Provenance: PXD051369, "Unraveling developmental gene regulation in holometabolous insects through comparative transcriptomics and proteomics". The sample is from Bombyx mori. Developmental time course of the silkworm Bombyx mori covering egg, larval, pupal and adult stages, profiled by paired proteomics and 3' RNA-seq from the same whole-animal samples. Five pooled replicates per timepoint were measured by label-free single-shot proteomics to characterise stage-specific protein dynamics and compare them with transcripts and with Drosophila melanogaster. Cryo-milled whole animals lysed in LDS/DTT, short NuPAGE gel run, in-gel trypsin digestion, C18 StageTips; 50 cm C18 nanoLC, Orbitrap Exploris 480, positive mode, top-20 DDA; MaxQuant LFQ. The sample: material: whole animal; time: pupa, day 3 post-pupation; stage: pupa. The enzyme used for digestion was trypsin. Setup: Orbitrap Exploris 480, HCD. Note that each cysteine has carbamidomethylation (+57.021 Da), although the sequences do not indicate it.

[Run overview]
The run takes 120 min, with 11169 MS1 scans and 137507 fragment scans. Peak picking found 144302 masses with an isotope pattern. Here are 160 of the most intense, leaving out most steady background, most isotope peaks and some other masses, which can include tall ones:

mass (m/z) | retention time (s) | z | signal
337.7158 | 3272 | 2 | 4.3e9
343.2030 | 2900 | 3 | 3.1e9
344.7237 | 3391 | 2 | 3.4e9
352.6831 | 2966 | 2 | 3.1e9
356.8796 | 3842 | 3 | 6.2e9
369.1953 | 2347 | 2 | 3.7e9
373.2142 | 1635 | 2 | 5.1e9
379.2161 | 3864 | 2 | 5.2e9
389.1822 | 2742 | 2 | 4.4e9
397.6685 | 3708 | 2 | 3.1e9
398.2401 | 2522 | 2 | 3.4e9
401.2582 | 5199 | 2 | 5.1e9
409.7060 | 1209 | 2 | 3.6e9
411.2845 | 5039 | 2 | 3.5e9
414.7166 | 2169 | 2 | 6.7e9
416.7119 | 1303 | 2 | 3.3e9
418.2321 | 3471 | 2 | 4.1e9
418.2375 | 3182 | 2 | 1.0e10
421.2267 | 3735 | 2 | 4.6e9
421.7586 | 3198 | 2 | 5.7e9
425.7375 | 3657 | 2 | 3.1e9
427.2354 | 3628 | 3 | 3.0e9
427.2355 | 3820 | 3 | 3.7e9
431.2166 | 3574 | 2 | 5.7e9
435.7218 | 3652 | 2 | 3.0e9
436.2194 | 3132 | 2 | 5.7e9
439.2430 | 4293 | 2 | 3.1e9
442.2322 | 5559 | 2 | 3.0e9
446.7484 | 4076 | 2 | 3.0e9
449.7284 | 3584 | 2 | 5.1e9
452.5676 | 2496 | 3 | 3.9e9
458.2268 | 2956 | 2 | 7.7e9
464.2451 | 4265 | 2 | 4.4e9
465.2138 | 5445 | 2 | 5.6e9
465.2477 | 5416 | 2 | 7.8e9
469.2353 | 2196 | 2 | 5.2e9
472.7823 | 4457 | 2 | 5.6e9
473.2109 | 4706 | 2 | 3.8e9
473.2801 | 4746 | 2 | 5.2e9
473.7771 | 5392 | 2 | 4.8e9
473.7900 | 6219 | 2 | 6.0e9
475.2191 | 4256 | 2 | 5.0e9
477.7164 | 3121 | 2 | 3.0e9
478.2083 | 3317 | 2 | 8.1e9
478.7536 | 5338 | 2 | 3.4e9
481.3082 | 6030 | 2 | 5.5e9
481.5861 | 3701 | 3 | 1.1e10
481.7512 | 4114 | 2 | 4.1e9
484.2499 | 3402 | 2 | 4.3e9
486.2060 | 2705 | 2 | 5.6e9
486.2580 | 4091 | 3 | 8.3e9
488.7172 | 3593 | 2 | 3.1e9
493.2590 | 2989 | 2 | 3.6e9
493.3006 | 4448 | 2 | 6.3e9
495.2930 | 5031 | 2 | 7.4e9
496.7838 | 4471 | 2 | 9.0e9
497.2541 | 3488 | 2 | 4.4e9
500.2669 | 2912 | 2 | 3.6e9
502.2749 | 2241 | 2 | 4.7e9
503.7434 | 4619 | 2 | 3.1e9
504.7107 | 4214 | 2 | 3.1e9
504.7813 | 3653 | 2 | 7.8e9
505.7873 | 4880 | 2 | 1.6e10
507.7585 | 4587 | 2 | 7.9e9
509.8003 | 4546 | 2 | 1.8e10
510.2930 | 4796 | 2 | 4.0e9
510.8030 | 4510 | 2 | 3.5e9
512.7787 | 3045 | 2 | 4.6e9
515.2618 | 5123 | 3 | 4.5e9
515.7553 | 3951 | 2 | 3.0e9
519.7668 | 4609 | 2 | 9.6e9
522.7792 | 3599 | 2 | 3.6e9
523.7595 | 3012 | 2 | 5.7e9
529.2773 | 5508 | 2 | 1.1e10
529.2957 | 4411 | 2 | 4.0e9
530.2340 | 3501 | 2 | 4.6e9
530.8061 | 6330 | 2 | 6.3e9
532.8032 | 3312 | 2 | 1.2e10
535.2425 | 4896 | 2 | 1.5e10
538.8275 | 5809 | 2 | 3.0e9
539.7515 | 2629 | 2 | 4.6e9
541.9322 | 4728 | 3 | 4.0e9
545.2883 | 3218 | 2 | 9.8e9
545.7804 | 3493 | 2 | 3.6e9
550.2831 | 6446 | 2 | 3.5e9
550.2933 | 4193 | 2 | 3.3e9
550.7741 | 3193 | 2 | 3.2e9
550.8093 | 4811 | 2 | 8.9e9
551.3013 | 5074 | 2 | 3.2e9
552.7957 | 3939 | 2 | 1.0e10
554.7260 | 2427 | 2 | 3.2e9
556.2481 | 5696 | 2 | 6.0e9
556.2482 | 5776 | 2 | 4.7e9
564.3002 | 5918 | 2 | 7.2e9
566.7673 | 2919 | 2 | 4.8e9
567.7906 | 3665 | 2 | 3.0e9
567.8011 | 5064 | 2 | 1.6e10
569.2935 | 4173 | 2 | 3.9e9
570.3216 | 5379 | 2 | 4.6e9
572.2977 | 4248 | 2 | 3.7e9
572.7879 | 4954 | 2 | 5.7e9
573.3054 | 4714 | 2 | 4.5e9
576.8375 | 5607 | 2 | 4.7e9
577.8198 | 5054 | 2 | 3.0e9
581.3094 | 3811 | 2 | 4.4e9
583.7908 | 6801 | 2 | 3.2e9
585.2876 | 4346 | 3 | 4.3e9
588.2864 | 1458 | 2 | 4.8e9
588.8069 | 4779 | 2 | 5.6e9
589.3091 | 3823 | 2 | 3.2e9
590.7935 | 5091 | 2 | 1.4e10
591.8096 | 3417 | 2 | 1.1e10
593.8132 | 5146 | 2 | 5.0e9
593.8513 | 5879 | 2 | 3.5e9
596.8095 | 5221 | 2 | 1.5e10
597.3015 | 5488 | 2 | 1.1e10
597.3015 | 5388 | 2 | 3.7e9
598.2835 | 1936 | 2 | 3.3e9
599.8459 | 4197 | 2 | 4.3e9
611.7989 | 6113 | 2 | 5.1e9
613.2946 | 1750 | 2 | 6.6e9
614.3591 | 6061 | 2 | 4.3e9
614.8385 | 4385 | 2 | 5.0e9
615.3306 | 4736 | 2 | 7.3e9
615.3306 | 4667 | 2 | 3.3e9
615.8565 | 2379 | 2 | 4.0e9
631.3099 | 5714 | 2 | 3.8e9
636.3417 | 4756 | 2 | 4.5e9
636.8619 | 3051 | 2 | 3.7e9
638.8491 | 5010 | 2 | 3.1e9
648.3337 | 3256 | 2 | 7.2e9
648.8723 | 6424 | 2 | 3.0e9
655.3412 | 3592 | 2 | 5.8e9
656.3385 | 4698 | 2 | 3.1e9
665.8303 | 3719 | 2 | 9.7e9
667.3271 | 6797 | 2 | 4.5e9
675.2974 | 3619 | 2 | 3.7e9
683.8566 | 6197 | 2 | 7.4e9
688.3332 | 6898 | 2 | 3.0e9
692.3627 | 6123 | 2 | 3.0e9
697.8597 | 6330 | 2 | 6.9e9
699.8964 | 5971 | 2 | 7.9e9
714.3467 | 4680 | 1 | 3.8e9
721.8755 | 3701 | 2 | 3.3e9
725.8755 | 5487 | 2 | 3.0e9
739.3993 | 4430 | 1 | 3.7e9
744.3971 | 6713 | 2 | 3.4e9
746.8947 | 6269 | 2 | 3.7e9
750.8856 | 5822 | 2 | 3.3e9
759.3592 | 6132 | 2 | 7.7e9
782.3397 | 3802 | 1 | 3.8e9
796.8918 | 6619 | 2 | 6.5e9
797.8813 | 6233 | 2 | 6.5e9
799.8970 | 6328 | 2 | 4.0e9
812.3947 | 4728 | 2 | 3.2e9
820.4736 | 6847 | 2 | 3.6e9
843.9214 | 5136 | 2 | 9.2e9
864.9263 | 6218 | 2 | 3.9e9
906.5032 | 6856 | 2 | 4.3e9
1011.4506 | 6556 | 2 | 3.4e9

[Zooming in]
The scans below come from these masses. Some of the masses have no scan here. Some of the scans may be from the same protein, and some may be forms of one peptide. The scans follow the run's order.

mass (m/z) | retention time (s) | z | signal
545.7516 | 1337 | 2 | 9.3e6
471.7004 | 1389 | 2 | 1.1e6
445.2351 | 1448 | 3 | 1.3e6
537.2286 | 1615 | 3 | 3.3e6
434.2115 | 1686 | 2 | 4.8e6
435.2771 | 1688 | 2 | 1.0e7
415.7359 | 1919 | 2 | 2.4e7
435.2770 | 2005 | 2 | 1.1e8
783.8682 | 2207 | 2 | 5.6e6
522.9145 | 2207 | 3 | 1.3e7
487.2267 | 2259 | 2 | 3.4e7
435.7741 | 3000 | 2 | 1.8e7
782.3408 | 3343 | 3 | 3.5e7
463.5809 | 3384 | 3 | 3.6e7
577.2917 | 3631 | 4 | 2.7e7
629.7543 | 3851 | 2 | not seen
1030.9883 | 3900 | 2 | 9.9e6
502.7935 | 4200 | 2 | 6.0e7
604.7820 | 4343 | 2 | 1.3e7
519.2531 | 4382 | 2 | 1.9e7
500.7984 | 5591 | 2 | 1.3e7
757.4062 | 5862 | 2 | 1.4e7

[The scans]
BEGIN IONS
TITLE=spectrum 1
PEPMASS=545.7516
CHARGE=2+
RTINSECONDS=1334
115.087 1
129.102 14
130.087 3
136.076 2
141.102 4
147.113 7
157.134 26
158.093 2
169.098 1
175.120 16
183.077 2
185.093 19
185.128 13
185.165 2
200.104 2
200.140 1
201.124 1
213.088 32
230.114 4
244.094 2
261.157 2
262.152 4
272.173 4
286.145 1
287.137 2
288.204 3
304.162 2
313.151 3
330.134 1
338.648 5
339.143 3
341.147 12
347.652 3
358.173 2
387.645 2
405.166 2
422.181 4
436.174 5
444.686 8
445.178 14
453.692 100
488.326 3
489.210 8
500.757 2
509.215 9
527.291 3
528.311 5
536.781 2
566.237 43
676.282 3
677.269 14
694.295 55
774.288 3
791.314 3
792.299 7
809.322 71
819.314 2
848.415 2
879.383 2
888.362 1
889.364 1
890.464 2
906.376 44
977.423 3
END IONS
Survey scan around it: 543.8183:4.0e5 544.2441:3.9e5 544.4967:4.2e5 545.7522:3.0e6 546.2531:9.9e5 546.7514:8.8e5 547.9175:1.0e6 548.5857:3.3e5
Peak assignments: 141.102 [AP-CO internal] | 157.134 [a2+] | 158.093 [y1-NH3+] | 169.098 [AP internal] | 175.120 [y1+] | 185.093 [PD-CO internal] | 185.128 [b2+] | 213.088 [PD internal] | 244.094 [DQ internal] | 262.152 [y2+] | 338.648 [y6-H2O++] | 341.147 [PDQ internal] | 347.652 [y6++] | 405.166 [y7++] | 422.181 [y3+] | 444.686 [y8-H2O++] | 445.178 [y8-NH3++] | 453.692 [y8++] | 489.210 [y9++] | 509.215 [y4+] | 566.237 [y5+] | 676.282 [y6-H2O+] | 677.269 [y6-NH3+] | 694.295 [y6+] | 791.314 [y7-H2O+] | 792.299 [y7-NH3+] | 809.322 [y7+] | 888.362 [y8-H2O+] | 889.364 [y8-H2O+ M+1] | 906.376 [y8+]
Suggested sequence: LAPDQGSCSR
Probability: 99%

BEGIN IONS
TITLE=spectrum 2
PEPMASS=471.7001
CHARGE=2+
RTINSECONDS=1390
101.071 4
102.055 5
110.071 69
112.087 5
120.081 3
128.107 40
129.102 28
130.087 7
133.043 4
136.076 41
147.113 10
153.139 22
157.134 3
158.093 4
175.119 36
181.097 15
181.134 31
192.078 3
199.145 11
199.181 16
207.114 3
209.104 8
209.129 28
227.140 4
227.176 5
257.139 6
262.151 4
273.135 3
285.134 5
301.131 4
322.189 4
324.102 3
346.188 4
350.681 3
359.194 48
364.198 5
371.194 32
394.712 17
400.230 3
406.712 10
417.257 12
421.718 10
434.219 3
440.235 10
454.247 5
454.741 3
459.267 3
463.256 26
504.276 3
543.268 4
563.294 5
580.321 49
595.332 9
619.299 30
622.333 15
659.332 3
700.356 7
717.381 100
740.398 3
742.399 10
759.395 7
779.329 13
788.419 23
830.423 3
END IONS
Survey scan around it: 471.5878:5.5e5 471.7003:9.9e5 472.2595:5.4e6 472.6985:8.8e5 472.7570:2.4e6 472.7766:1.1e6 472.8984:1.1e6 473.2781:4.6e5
Peak assignments: 101.071 [Imm-Q] | 112.087 [Imm-R-NH3] | 133.043 [Imm-C(cam)] | 136.076 [Imm-Y] | 158.093 [y1-NH3+] | 175.119 [y1+] | 324.102 [b2+] | 434.219 [y3+] | 619.299 [y5+] | 779.329 [y6+]
Suggested sequence: YCGQVCR
Probability: 90%

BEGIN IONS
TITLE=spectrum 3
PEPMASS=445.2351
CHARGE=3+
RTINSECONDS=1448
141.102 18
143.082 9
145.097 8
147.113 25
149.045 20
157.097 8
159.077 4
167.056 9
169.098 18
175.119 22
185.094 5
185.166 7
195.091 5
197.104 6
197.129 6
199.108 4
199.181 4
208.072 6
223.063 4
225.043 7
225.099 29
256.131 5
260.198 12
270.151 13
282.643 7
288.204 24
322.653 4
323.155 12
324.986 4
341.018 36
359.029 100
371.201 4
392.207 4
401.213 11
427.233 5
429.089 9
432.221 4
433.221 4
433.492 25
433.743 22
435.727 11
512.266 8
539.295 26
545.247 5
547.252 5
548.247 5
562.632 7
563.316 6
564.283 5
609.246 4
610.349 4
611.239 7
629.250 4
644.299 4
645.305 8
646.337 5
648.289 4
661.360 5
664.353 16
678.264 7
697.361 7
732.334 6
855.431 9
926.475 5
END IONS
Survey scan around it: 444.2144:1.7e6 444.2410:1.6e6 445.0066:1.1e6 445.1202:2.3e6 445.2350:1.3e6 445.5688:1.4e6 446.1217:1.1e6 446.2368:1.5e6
Peak assignments: 143.082 [b2+] | 147.113 [y1+] | 270.151 [y5++] | 371.201 [y3+] | 512.266 [y11++] | 539.295 [y5+] | 697.361 [y7+] | 855.431 [y9+] | 926.475 [y10+]
Suggested sequence: AAPAPASASAPAHSK
Probability: 99%

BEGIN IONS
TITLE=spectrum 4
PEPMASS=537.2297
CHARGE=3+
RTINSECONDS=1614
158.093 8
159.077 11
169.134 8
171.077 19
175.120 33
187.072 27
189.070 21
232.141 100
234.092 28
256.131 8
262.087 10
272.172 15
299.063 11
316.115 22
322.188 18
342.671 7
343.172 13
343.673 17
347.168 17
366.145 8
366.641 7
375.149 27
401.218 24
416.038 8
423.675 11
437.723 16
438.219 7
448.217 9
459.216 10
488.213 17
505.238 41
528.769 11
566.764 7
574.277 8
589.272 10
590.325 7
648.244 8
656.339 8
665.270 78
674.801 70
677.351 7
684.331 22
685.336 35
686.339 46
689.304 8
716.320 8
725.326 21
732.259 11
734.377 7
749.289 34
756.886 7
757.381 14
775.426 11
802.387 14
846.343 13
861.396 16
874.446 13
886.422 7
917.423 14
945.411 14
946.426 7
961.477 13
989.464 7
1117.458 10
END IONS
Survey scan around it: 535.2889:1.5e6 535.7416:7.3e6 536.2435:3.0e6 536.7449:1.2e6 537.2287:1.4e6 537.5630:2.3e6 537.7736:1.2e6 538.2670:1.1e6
Peak assignments: 158.093 [y1-NH3+] | 159.077 [GT internal] | 175.120 [y1+] | 232.141 [y2+] | 234.092 [a2+] | 262.087 [b2+] | 347.168 [y3+] | 366.145 [b6-H2O++] | 375.149 [b6++] | 423.675 [b7++] | 448.217 [y4+] | 488.213 [y5-NH3+] | 505.238 [y5+] | 566.764 [y10++] | 648.244 [y6-NH3+] | 665.270 [y6+] | 674.801 [y12++] | 716.320 [y13-H2O++] | 725.326 [y13++] | 732.259 [b6-NH3+] | 749.289 [b6+] | 846.343 [b7+] | 861.396 [y8+] | 917.423 [a8+] | 945.411 [b8+]
Suggested sequence: CTSERDPVCGTN(deam)GR
Probability: 99%

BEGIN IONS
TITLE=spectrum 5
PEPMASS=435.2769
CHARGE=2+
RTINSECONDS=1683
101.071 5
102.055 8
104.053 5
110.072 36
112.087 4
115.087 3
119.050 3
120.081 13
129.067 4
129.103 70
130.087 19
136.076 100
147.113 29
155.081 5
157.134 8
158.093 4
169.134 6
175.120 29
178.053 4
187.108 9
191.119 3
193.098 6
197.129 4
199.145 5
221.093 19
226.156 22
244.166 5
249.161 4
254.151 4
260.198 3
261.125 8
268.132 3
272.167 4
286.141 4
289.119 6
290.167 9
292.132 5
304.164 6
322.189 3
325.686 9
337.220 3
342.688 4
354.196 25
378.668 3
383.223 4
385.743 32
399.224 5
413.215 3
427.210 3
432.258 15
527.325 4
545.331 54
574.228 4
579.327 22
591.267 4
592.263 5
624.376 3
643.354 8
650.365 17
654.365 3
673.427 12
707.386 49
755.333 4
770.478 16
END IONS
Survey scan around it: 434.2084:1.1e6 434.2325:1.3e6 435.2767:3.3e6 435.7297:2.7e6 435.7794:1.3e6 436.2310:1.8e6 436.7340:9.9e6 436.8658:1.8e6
Peak assignments: 129.103 [y1-H2O+] | 130.087 [y1-NH3+] | 147.113 [y1+] | 169.134 [a2+] | 197.129 [b2+] | 337.220 [y6++] | 385.743 [y7++] | 399.224 [ADIV internal] | 527.325 [y5-H2O+] | 545.331 [y5+] | 624.376 [b6+] | 673.427 [y6+] | 770.478 [y7+]
Suggested sequence: VPKADIVK
Probability: 95%
Probable second peptide in the scan: YGAFKER (2+), giving 175.120 [y1+] | 221.093 [b2+] | 292.132 [b3+] | 304.164 [y2+] | 432.258 [y3+] | 579.327 [y4+] | 650.365 [y5+] | 707.386 [y6+]

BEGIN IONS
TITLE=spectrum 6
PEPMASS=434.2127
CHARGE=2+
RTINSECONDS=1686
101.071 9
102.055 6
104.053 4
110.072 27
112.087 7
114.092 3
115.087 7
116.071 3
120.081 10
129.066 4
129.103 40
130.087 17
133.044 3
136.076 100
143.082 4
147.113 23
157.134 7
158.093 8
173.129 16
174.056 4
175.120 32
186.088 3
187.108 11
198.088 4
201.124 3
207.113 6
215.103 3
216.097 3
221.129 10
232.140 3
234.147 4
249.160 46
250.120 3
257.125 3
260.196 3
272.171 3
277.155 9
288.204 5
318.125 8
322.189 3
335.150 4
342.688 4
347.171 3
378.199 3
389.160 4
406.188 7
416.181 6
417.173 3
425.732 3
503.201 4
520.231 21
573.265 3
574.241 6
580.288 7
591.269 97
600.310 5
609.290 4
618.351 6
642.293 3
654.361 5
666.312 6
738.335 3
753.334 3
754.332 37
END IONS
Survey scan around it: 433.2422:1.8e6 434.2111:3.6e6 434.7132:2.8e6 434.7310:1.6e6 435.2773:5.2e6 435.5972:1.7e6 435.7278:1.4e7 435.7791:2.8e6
Peak assignments: 112.087 [Imm-R-NH3] | 133.044 [Imm-C(cam)] | 136.076 [Imm-Y] | 158.093 [y1-NH3+] | 175.120 [y1+] | 186.088 [AN internal] | 249.160 [a2+] | 257.125 [ANA internal] | 277.155 [b2+] | 318.125 [y2-NH3+] | 335.150 [y2+] | 389.160 [y3-NH3+] | 406.188 [y3+] | 503.201 [y4-NH3+] | 520.231 [y4+] | 574.241 [y5-NH3+] | 591.269 [y5+] | 754.332 [y6+]
Suggested sequence: LYANACR
Probability: 99%

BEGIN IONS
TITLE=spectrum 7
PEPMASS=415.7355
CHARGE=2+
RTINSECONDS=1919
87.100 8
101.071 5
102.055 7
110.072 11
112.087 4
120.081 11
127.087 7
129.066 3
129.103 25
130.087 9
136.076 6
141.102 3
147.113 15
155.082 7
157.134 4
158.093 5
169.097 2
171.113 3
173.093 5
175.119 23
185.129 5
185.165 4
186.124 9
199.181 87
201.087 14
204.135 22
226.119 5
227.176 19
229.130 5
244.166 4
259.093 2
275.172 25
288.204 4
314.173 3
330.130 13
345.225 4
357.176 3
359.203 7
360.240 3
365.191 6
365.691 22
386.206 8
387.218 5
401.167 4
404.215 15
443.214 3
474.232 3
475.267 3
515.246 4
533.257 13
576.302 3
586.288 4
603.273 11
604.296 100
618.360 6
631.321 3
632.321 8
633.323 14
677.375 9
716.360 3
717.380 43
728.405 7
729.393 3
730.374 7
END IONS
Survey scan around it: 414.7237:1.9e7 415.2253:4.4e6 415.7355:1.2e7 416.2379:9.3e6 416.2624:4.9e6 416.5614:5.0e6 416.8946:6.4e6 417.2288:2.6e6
Peak assignments: 101.071 [AG-CO internal] | 102.055 [Imm-E] | 129.066 [AG internal] | 129.103 [y1-H2O+] | 130.087 [y1-NH3+] | 147.113 [y1+] | 157.134 [LA-CO internal] | 173.093 [AE-CO internal] | 185.129 [LA internal] | 186.124 [y2-H2O+] | 199.181 [a2+] | 201.087 [AE internal] | 204.135 [y2+] | 227.176 [b2+] | 259.093 [EE internal] | 275.172 [y3+] | 314.173 [LAE internal] | 330.130 [AEE internal] | 386.206 [y4-H2O+] | 401.167 [AEEA internal] | 404.215 [y4+] | 443.214 [LAEE internal] | 515.246 [y5-H2O+] | 533.257 [y5+] | 586.288 [y6-H2O+] | 604.296 [y6+] | 717.380 [y7+]
Suggested sequence: ILAEEAGK
Probability: 99%

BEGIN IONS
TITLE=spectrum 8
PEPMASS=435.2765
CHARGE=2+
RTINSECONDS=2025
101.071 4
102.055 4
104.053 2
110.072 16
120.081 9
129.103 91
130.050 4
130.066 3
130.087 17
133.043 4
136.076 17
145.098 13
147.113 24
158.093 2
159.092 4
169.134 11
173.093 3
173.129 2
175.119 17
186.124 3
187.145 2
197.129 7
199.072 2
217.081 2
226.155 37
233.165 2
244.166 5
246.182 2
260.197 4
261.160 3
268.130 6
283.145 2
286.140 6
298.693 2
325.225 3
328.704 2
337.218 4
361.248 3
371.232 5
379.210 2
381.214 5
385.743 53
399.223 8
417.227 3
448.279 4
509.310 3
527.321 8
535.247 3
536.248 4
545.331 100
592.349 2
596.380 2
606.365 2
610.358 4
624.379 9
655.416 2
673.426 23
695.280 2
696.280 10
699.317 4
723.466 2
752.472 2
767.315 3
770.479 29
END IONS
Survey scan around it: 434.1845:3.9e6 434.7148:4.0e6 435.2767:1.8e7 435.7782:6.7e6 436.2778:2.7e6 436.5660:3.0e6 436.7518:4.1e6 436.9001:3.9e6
The same precursor as scan 5, but 6 min later. Recurring here: that scan's b2+, b6+, y1+, y5+, y6+, y6++, y7+ and y7++.
Peak assignments: 129.103 [y1-H2O+] | 130.087 [y1-NH3+] | 147.113 [y1+] | 169.134 [a2+] | 197.129 [b2+] | 226.155 [PK internal] | 246.182 [y2+] | 325.225 [b3+] | 328.704 [y6-NH3++] | 337.218 [y6++] | 385.743 [y7++] | 399.223 [ADIV internal] | 527.321 [y5-H2O+] | 545.331 [y5+] | 596.380 [a6+] | 606.365 [b6-H2O+] | 624.379 [b6+] | 655.416 [y6-H2O+] | 673.426 [y6+] | 752.472 [y7-H2O+] | 770.479 [y7+]
Suggested sequence: VPKADIVK
Probability: 98%

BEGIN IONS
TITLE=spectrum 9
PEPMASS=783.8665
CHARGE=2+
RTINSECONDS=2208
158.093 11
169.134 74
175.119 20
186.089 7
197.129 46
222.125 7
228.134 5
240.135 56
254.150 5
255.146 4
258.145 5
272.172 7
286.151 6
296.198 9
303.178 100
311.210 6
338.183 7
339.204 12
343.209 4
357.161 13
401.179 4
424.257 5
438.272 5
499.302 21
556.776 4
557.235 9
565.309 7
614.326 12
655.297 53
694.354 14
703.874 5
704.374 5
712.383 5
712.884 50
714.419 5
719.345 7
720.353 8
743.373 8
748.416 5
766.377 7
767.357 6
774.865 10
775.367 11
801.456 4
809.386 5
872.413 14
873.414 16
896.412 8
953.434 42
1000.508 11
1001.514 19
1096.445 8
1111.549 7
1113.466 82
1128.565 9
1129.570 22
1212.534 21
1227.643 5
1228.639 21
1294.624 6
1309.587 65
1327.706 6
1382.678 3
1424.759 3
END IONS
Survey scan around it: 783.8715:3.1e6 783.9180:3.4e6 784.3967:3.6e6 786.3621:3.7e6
Peak assignments: 158.093 [y1-NH3+] | 169.134 [PV-CO internal] | 175.119 [y1+] | 197.129 [PV internal] | 228.134 [NI internal] | 240.135 [b2-H2O+] | 258.145 [b2+] | 338.183 [y2+] | 357.161 [PVC internal] | 557.235 [y9++] | 565.309 [y4+] | 655.297 [y11++] | 694.354 [y5+] | 719.345 [y12++] | 774.865 [precursor-H2O++] | 775.367 [precursor-H2O++ M+1] | 809.386 [y6+] | 896.412 [y7+] | 953.434 [y8+] | 1096.445 [y9-NH3+] | 1113.466 [y9+] | 1212.534 [y10+] | 1309.587 [y11+]
Suggested sequence: EKPVCGSDENIYR
Probability: 99%

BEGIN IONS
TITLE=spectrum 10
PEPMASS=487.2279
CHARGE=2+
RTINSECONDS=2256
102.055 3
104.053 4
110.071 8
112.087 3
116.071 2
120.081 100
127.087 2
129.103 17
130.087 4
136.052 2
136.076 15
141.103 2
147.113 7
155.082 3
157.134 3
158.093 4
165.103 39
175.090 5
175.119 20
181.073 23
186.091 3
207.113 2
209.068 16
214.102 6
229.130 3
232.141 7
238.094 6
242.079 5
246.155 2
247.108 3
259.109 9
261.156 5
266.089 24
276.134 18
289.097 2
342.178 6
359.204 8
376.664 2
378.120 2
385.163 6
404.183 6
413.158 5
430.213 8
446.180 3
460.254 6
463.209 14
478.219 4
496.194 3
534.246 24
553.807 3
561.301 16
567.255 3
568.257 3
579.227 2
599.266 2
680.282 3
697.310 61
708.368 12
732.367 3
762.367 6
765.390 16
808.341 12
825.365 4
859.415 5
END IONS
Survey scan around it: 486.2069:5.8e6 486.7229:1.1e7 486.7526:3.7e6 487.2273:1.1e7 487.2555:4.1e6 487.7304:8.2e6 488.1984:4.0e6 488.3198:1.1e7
Peak assignments: 112.087 [Imm-R-NH3] | 120.081 [Imm-F] | 136.076 [Imm-Y] | 158.093 [y1-NH3+] | 175.119 [y1+] | 229.130 [y2-NH3+] | 246.155 [y2+] | 259.109 [b2-NH3+] | 276.134 [b2+] | 289.097 [AGC internal] | 446.180 [y4-NH3+] | 463.209 [y4+] | 534.246 [y5+] | 567.255 [b5+] | 568.257 [b5+ M+1] | 680.282 [y6-NH3+] | 697.310 [y6+] | 808.341 [y7-NH3+] | 825.365 [y7+]
Suggested sequence: FQYAGCAR at M+1
Probability: 90%

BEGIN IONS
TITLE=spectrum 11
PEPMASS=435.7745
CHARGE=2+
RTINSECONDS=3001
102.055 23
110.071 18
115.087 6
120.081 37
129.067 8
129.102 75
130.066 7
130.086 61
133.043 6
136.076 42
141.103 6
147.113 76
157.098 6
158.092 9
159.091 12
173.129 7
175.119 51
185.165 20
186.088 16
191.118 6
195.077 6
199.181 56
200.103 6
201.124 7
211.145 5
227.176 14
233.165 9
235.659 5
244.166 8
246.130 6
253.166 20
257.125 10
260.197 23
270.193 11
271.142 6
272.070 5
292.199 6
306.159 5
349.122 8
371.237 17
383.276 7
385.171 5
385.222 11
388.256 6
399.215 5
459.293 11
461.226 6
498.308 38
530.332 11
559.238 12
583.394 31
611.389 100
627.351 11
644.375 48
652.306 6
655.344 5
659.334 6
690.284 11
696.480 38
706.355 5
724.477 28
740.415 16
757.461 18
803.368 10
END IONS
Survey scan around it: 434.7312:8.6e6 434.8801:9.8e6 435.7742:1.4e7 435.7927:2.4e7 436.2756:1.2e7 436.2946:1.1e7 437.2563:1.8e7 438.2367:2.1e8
Peak assignments: 129.102 [y1-H2O+] | 130.086 [y1-NH3+] | 147.113 [y1+] | 199.181 [a2+] | 227.176 [b2+] | 257.125 [NAA internal] | 260.197 [y2+] | 271.142 [AAQ internal] | 388.256 [y3+] | 459.293 [y4+] | 530.332 [y5+] | 627.351 [y6-NH3+] | 644.375 [y6+] | 757.461 [y7+]
Suggested sequence: ILNAAQLK
Probability: 99%

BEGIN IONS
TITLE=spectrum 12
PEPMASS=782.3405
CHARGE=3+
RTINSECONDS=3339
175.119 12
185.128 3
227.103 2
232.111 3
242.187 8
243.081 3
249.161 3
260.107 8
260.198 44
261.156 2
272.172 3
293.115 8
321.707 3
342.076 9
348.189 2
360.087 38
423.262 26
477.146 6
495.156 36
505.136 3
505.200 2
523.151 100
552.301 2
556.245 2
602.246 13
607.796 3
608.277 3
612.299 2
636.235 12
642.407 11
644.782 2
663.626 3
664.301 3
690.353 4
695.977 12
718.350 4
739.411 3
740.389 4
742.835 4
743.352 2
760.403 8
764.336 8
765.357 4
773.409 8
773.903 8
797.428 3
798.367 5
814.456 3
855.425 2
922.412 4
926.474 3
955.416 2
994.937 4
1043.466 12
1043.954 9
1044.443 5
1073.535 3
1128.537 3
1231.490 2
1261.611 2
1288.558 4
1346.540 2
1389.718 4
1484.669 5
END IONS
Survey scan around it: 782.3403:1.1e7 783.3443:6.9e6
Peak assignments: 232.111 [a2+] | 260.107 [b2+] | 261.156 [y2+] | 348.189 [y3+] | 556.245 [y10-NH3++] | 612.299 [y5+] | 644.782 [y11++] | 663.626 [y17+++] | 695.977 [y18+++] | 740.389 [y6+] | 742.835 [y13++] | 855.425 [y7+] | 994.937 [y17++] | 1043.466 [y18++] | 1128.537 [y10+] | 1288.558 [y11+] | 1484.669 [y13+]
Suggested sequence: VCPPEYDPVCGTDDKTYSNK
Probability: 90%

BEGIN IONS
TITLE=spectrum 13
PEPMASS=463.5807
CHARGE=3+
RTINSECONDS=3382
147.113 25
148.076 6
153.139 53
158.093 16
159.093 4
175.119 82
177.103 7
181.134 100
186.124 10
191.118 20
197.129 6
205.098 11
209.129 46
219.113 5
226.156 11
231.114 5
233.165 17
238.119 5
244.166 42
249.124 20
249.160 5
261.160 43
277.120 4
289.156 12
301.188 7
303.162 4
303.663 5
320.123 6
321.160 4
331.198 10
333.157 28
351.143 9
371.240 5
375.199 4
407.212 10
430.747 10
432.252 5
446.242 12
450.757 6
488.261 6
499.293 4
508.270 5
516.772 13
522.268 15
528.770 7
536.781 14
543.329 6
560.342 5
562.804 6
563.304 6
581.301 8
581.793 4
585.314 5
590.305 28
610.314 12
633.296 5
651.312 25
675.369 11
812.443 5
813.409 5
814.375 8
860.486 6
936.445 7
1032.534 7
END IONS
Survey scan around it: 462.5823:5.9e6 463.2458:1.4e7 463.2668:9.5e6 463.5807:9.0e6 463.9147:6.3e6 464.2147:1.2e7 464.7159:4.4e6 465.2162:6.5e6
Peak assignments: nothing assigned
Suggested sequence: not identified

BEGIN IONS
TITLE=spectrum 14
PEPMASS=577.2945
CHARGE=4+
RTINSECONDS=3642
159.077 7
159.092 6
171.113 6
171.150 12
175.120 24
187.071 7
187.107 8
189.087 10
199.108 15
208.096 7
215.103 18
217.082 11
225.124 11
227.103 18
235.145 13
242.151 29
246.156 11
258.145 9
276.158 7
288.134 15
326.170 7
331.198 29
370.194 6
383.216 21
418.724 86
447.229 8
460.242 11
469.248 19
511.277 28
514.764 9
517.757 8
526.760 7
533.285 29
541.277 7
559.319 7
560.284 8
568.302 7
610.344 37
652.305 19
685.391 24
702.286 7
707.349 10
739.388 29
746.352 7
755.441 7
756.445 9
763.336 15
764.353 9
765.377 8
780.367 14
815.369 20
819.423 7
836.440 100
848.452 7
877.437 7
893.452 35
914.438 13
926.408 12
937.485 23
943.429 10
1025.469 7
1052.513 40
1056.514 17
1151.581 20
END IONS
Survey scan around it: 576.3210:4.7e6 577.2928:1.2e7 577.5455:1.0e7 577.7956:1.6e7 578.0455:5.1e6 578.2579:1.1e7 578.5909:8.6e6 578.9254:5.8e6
Peak assignments: nothing assigned
Suggested sequence: none found

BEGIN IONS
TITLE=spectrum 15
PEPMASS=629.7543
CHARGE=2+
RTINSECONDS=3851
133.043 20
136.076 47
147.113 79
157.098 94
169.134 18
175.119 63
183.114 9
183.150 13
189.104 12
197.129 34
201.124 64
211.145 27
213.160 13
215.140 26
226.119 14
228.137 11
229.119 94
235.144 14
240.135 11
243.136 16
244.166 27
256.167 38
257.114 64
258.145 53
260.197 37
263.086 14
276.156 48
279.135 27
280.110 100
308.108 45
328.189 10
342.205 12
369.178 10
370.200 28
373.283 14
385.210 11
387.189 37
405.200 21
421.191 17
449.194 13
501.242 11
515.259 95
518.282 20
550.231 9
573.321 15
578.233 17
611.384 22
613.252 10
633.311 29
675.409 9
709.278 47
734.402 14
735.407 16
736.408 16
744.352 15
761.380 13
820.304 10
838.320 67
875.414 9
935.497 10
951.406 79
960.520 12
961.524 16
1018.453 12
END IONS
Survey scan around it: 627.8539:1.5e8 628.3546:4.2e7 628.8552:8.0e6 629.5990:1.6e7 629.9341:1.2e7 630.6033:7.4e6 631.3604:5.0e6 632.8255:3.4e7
Peak assignments: 133.043 [a1+] | 175.119 [y1+] | 280.110 [a2+] | 308.108 [b2+] | 421.191 [b3+] | 449.194 [y3+] | 550.231 [b4+] | 578.233 [y4+] | 709.278 [y5+] | 820.304 [y6-H2O+] | 838.320 [y6+] | 951.406 [y7+]
Suggested sequence: CFLEMENCR
Probability: 99%

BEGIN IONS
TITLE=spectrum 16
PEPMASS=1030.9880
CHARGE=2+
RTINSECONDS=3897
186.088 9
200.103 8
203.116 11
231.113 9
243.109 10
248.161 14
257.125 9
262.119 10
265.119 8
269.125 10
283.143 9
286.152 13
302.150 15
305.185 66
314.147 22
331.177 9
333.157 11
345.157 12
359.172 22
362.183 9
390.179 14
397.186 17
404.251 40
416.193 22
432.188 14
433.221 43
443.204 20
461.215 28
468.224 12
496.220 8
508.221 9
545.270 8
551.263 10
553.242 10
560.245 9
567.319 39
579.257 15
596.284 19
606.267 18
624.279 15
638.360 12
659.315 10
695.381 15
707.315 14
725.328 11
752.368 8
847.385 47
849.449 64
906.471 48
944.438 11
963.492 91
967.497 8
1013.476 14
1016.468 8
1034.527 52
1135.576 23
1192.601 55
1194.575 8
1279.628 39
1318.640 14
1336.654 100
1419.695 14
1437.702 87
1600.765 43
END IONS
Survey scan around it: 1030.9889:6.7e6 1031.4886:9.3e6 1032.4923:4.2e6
Peak assignments: 186.088 [AGG internal] | 200.103 [b3+] | 248.161 [y2+] | 257.125 [b4+] | 262.119 [GGF internal] | 265.119 [YT internal] | 269.125 [GGPG internal] | 283.143 [AGGP internal] | 286.152 [a5+] | 305.185 [y3+] | 314.147 [b5+] | 333.157 [AGGF internal] | 404.251 [y4+] | 433.221 [a6+] | 443.204 [b6-H2O+] | 461.215 [b6+] | 545.270 [PGGAYV internal] | 567.319 [y5+] | 596.284 [a7+] | 606.267 [b7-H2O+] | 624.279 [b7+] | 695.381 [y7+] | 707.315 [b8-H2O+] | 725.328 [b8+] | 849.449 [y9+] | 906.471 [y10+] | 963.492 [y11+] | 1034.527 [y12+] | 1135.576 [y13+] | 1192.601 [y14+] | 1279.628 [y15+] | 1318.640 [y16-H2O+] | 1336.654 [y16+] | 1419.695 [y17-H2O+] | 1437.702 [y17+] | 1600.765 [y18+]
Suggested sequence: GAAGGFYTGSGTAGGPGGAYVGTK
Probability: 99%

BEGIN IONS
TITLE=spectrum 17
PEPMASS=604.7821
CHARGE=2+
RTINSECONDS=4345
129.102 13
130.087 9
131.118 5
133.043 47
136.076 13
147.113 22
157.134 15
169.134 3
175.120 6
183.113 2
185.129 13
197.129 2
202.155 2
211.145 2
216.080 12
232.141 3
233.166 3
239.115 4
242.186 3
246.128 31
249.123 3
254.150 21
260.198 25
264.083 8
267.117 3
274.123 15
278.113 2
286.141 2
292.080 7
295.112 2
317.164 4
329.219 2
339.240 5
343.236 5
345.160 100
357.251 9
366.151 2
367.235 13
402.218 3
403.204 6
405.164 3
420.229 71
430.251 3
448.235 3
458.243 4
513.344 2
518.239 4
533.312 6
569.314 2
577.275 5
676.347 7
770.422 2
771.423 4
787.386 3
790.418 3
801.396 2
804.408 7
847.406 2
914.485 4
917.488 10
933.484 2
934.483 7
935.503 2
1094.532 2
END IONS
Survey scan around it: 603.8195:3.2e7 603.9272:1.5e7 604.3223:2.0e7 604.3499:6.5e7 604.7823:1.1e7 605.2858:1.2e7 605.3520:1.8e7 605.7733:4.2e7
Peak assignments: 133.043 [a1+] | 175.120 [y1+] | 264.083 [a2+] | 292.080 [b2+] | 405.164 [b3+] | 448.235 [y3+] | 577.275 [y4+] | 676.347 [y5+] | 787.386 [y6-NH3+] | 804.408 [y6+] | 917.488 [y7+]
Suggested sequence: CMLQVEICR
Probability: 99%

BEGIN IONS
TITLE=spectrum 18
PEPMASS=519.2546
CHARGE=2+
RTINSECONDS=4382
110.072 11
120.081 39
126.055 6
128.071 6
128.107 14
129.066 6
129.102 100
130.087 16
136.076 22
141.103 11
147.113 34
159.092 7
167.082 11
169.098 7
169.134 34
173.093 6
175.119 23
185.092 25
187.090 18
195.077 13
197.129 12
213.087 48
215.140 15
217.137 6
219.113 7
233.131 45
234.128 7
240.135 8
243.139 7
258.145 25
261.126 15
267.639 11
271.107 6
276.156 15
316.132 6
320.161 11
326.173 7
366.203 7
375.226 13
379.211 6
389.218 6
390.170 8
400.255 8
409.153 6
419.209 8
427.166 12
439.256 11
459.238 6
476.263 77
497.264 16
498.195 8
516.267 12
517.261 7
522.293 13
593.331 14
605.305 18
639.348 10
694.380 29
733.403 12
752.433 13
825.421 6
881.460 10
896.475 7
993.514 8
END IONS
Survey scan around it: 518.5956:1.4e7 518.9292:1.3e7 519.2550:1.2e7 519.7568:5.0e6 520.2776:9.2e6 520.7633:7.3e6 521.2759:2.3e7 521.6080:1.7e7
Peak assignments: nothing assigned
Suggested sequence: unidentified

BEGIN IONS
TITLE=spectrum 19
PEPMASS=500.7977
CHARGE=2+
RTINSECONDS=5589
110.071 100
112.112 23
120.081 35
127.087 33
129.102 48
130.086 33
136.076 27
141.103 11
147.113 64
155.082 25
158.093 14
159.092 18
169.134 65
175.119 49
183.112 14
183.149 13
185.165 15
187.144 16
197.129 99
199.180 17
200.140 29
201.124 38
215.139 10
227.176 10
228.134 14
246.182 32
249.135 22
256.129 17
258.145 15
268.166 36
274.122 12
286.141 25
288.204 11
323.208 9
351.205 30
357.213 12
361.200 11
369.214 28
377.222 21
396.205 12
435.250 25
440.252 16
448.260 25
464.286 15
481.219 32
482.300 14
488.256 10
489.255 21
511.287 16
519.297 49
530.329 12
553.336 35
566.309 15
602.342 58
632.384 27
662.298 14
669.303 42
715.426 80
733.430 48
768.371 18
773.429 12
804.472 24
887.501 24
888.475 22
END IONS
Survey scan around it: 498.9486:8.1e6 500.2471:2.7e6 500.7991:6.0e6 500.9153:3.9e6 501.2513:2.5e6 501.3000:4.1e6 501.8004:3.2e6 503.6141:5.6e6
Peak assignments: 129.102 [y1-H2O+] | 130.086 [y1-NH3+] | 147.113 [y1+] | 183.149 [a2+] | 256.129 [PGT internal] | 268.166 [b3+] | 351.205 [b4-H2O+] | 369.214 [b4+] | 435.250 [y8-H2O++] | 632.384 [y5+] | 715.426 [y6-H2O+] | 733.430 [y6+] | 773.429 [y7-NH3+] | 887.501 [y8+]
Suggested sequence: LPGTRSKNK
Probability: 35%
Alternative assignments: NGIILQWR at M+1 (10%)

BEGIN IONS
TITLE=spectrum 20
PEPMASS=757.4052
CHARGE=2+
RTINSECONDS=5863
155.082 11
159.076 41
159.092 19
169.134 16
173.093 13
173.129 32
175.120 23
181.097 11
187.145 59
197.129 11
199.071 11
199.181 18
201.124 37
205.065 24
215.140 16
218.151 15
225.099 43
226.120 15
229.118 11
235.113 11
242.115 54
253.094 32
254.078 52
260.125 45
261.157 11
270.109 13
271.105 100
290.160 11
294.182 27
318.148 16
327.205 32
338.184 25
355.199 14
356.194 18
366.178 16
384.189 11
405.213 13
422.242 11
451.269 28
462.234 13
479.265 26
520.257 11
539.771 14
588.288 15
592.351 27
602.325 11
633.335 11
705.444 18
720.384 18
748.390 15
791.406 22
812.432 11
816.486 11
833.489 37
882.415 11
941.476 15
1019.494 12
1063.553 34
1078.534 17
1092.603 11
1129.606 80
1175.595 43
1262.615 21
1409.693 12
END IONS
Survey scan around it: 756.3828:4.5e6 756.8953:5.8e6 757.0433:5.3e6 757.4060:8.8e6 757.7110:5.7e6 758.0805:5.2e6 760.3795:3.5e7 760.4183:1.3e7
Peak assignments: nothing assigned
Suggested sequence: not identified
Seems to contain ions of: SATISLDTAFSPHENYLQFK (3+), giving 159.076 [b2+] | 260.125 [b3+] | 294.182 [y2+] | 422.242 [y3+] | 812.432 [y6+] | 941.476 [y7+] | 1078.534 [y8+] | 1262.615 [y10+] | 1409.693 [y11+]

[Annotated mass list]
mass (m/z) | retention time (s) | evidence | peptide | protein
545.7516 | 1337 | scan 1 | LAPDQGSCSR | Kazal-like domain-containing protein (A0A8R2HQJ6)
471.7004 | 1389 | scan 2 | YCGQVCR | diacylglycerol cholinephosphotransferase (A0A8R2DL86)
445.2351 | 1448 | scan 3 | AAPAPASASAPAHSK | diacylglycerol cholinephosphotransferase (A0A8R2DL86)
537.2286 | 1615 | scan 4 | CTSERDPVCGTN(deam)GR | Kazal-like domain-containing protein (A0A8R2HQJ6)
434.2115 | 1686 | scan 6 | LYANACR | Kazal-like domain-containing protein (A0A8R2HQJ6)
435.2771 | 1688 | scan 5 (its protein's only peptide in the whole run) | VPKADIVK | Uncharacterized protein (A0A8R1WGQ0) (rests on one peptide)
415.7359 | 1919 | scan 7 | ILAEEAGK | LCP30
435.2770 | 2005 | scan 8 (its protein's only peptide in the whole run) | VPKADIVK | Uncharacterized protein (A0A8R1WGQ0) (rests on one peptide)
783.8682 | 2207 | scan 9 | EKPVCGSDENIYR | Kazal-like domain-containing protein (A0A8R2HQJ6)
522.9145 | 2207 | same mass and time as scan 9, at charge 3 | EKPVCGSDENIYR | Kazal-like domain-containing protein (A0A8R2HQJ6)
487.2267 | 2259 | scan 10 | FQYAGCAR at M+1 | Kazal-like domain-containing protein (A0A8R2HQJ6)
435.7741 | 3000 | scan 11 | ILNAAQLK | diacylglycerol cholinephosphotransferase (A0A8R2DL86)
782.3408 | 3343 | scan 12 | VCPPEYDPVCGTDDKTYSNK | Kazal-like domain-containing protein (A0A8R2HQJ6)
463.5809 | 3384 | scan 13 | not assigned | -
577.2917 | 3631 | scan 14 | not assigned | -
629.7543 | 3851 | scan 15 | CFLEMENCR | Kazal-like domain-containing protein (A0A8R2HQJ6)
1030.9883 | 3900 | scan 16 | GAAGGFYTGSGTAGGPGGAYVGTK | LCP30
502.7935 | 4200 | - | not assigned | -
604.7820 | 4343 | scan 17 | CMLQVEICR | Kazal-like domain-containing protein (A0A8R2HQJ6)
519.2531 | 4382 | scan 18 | not assigned | -
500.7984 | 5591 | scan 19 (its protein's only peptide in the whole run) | LPGTRSKNK (only a guess) | C2H2-type domain-containing protein (A0A8R1WF15), if the peptide is right (rests on one peptide)
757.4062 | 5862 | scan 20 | not assigned | -

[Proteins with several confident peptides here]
- Scans 1, 4, 6, 9, 10, 12, 15 and 17: 8 peptides of Kazal-like domain-containing protein (A0A8R2HQJ6). These scans cover residues 66-75, 85-98, 104-112, 201-207, 246-258 and 439-475 of its 502 residues.
- Scans 2, 3 and 11: 3 peptides of diacylglycerol cholinephosphotransferase (A0A8R2DL86). These scans cover residues 8-15, 396-402 and 418-432 of its 461 residues.
- Scans 7 and 16: 2 peptides of Larval cuticle protein LCP-30 (LCP30, Q08738). These scans cover residues 77-100 and 185-192 of its 239 residues.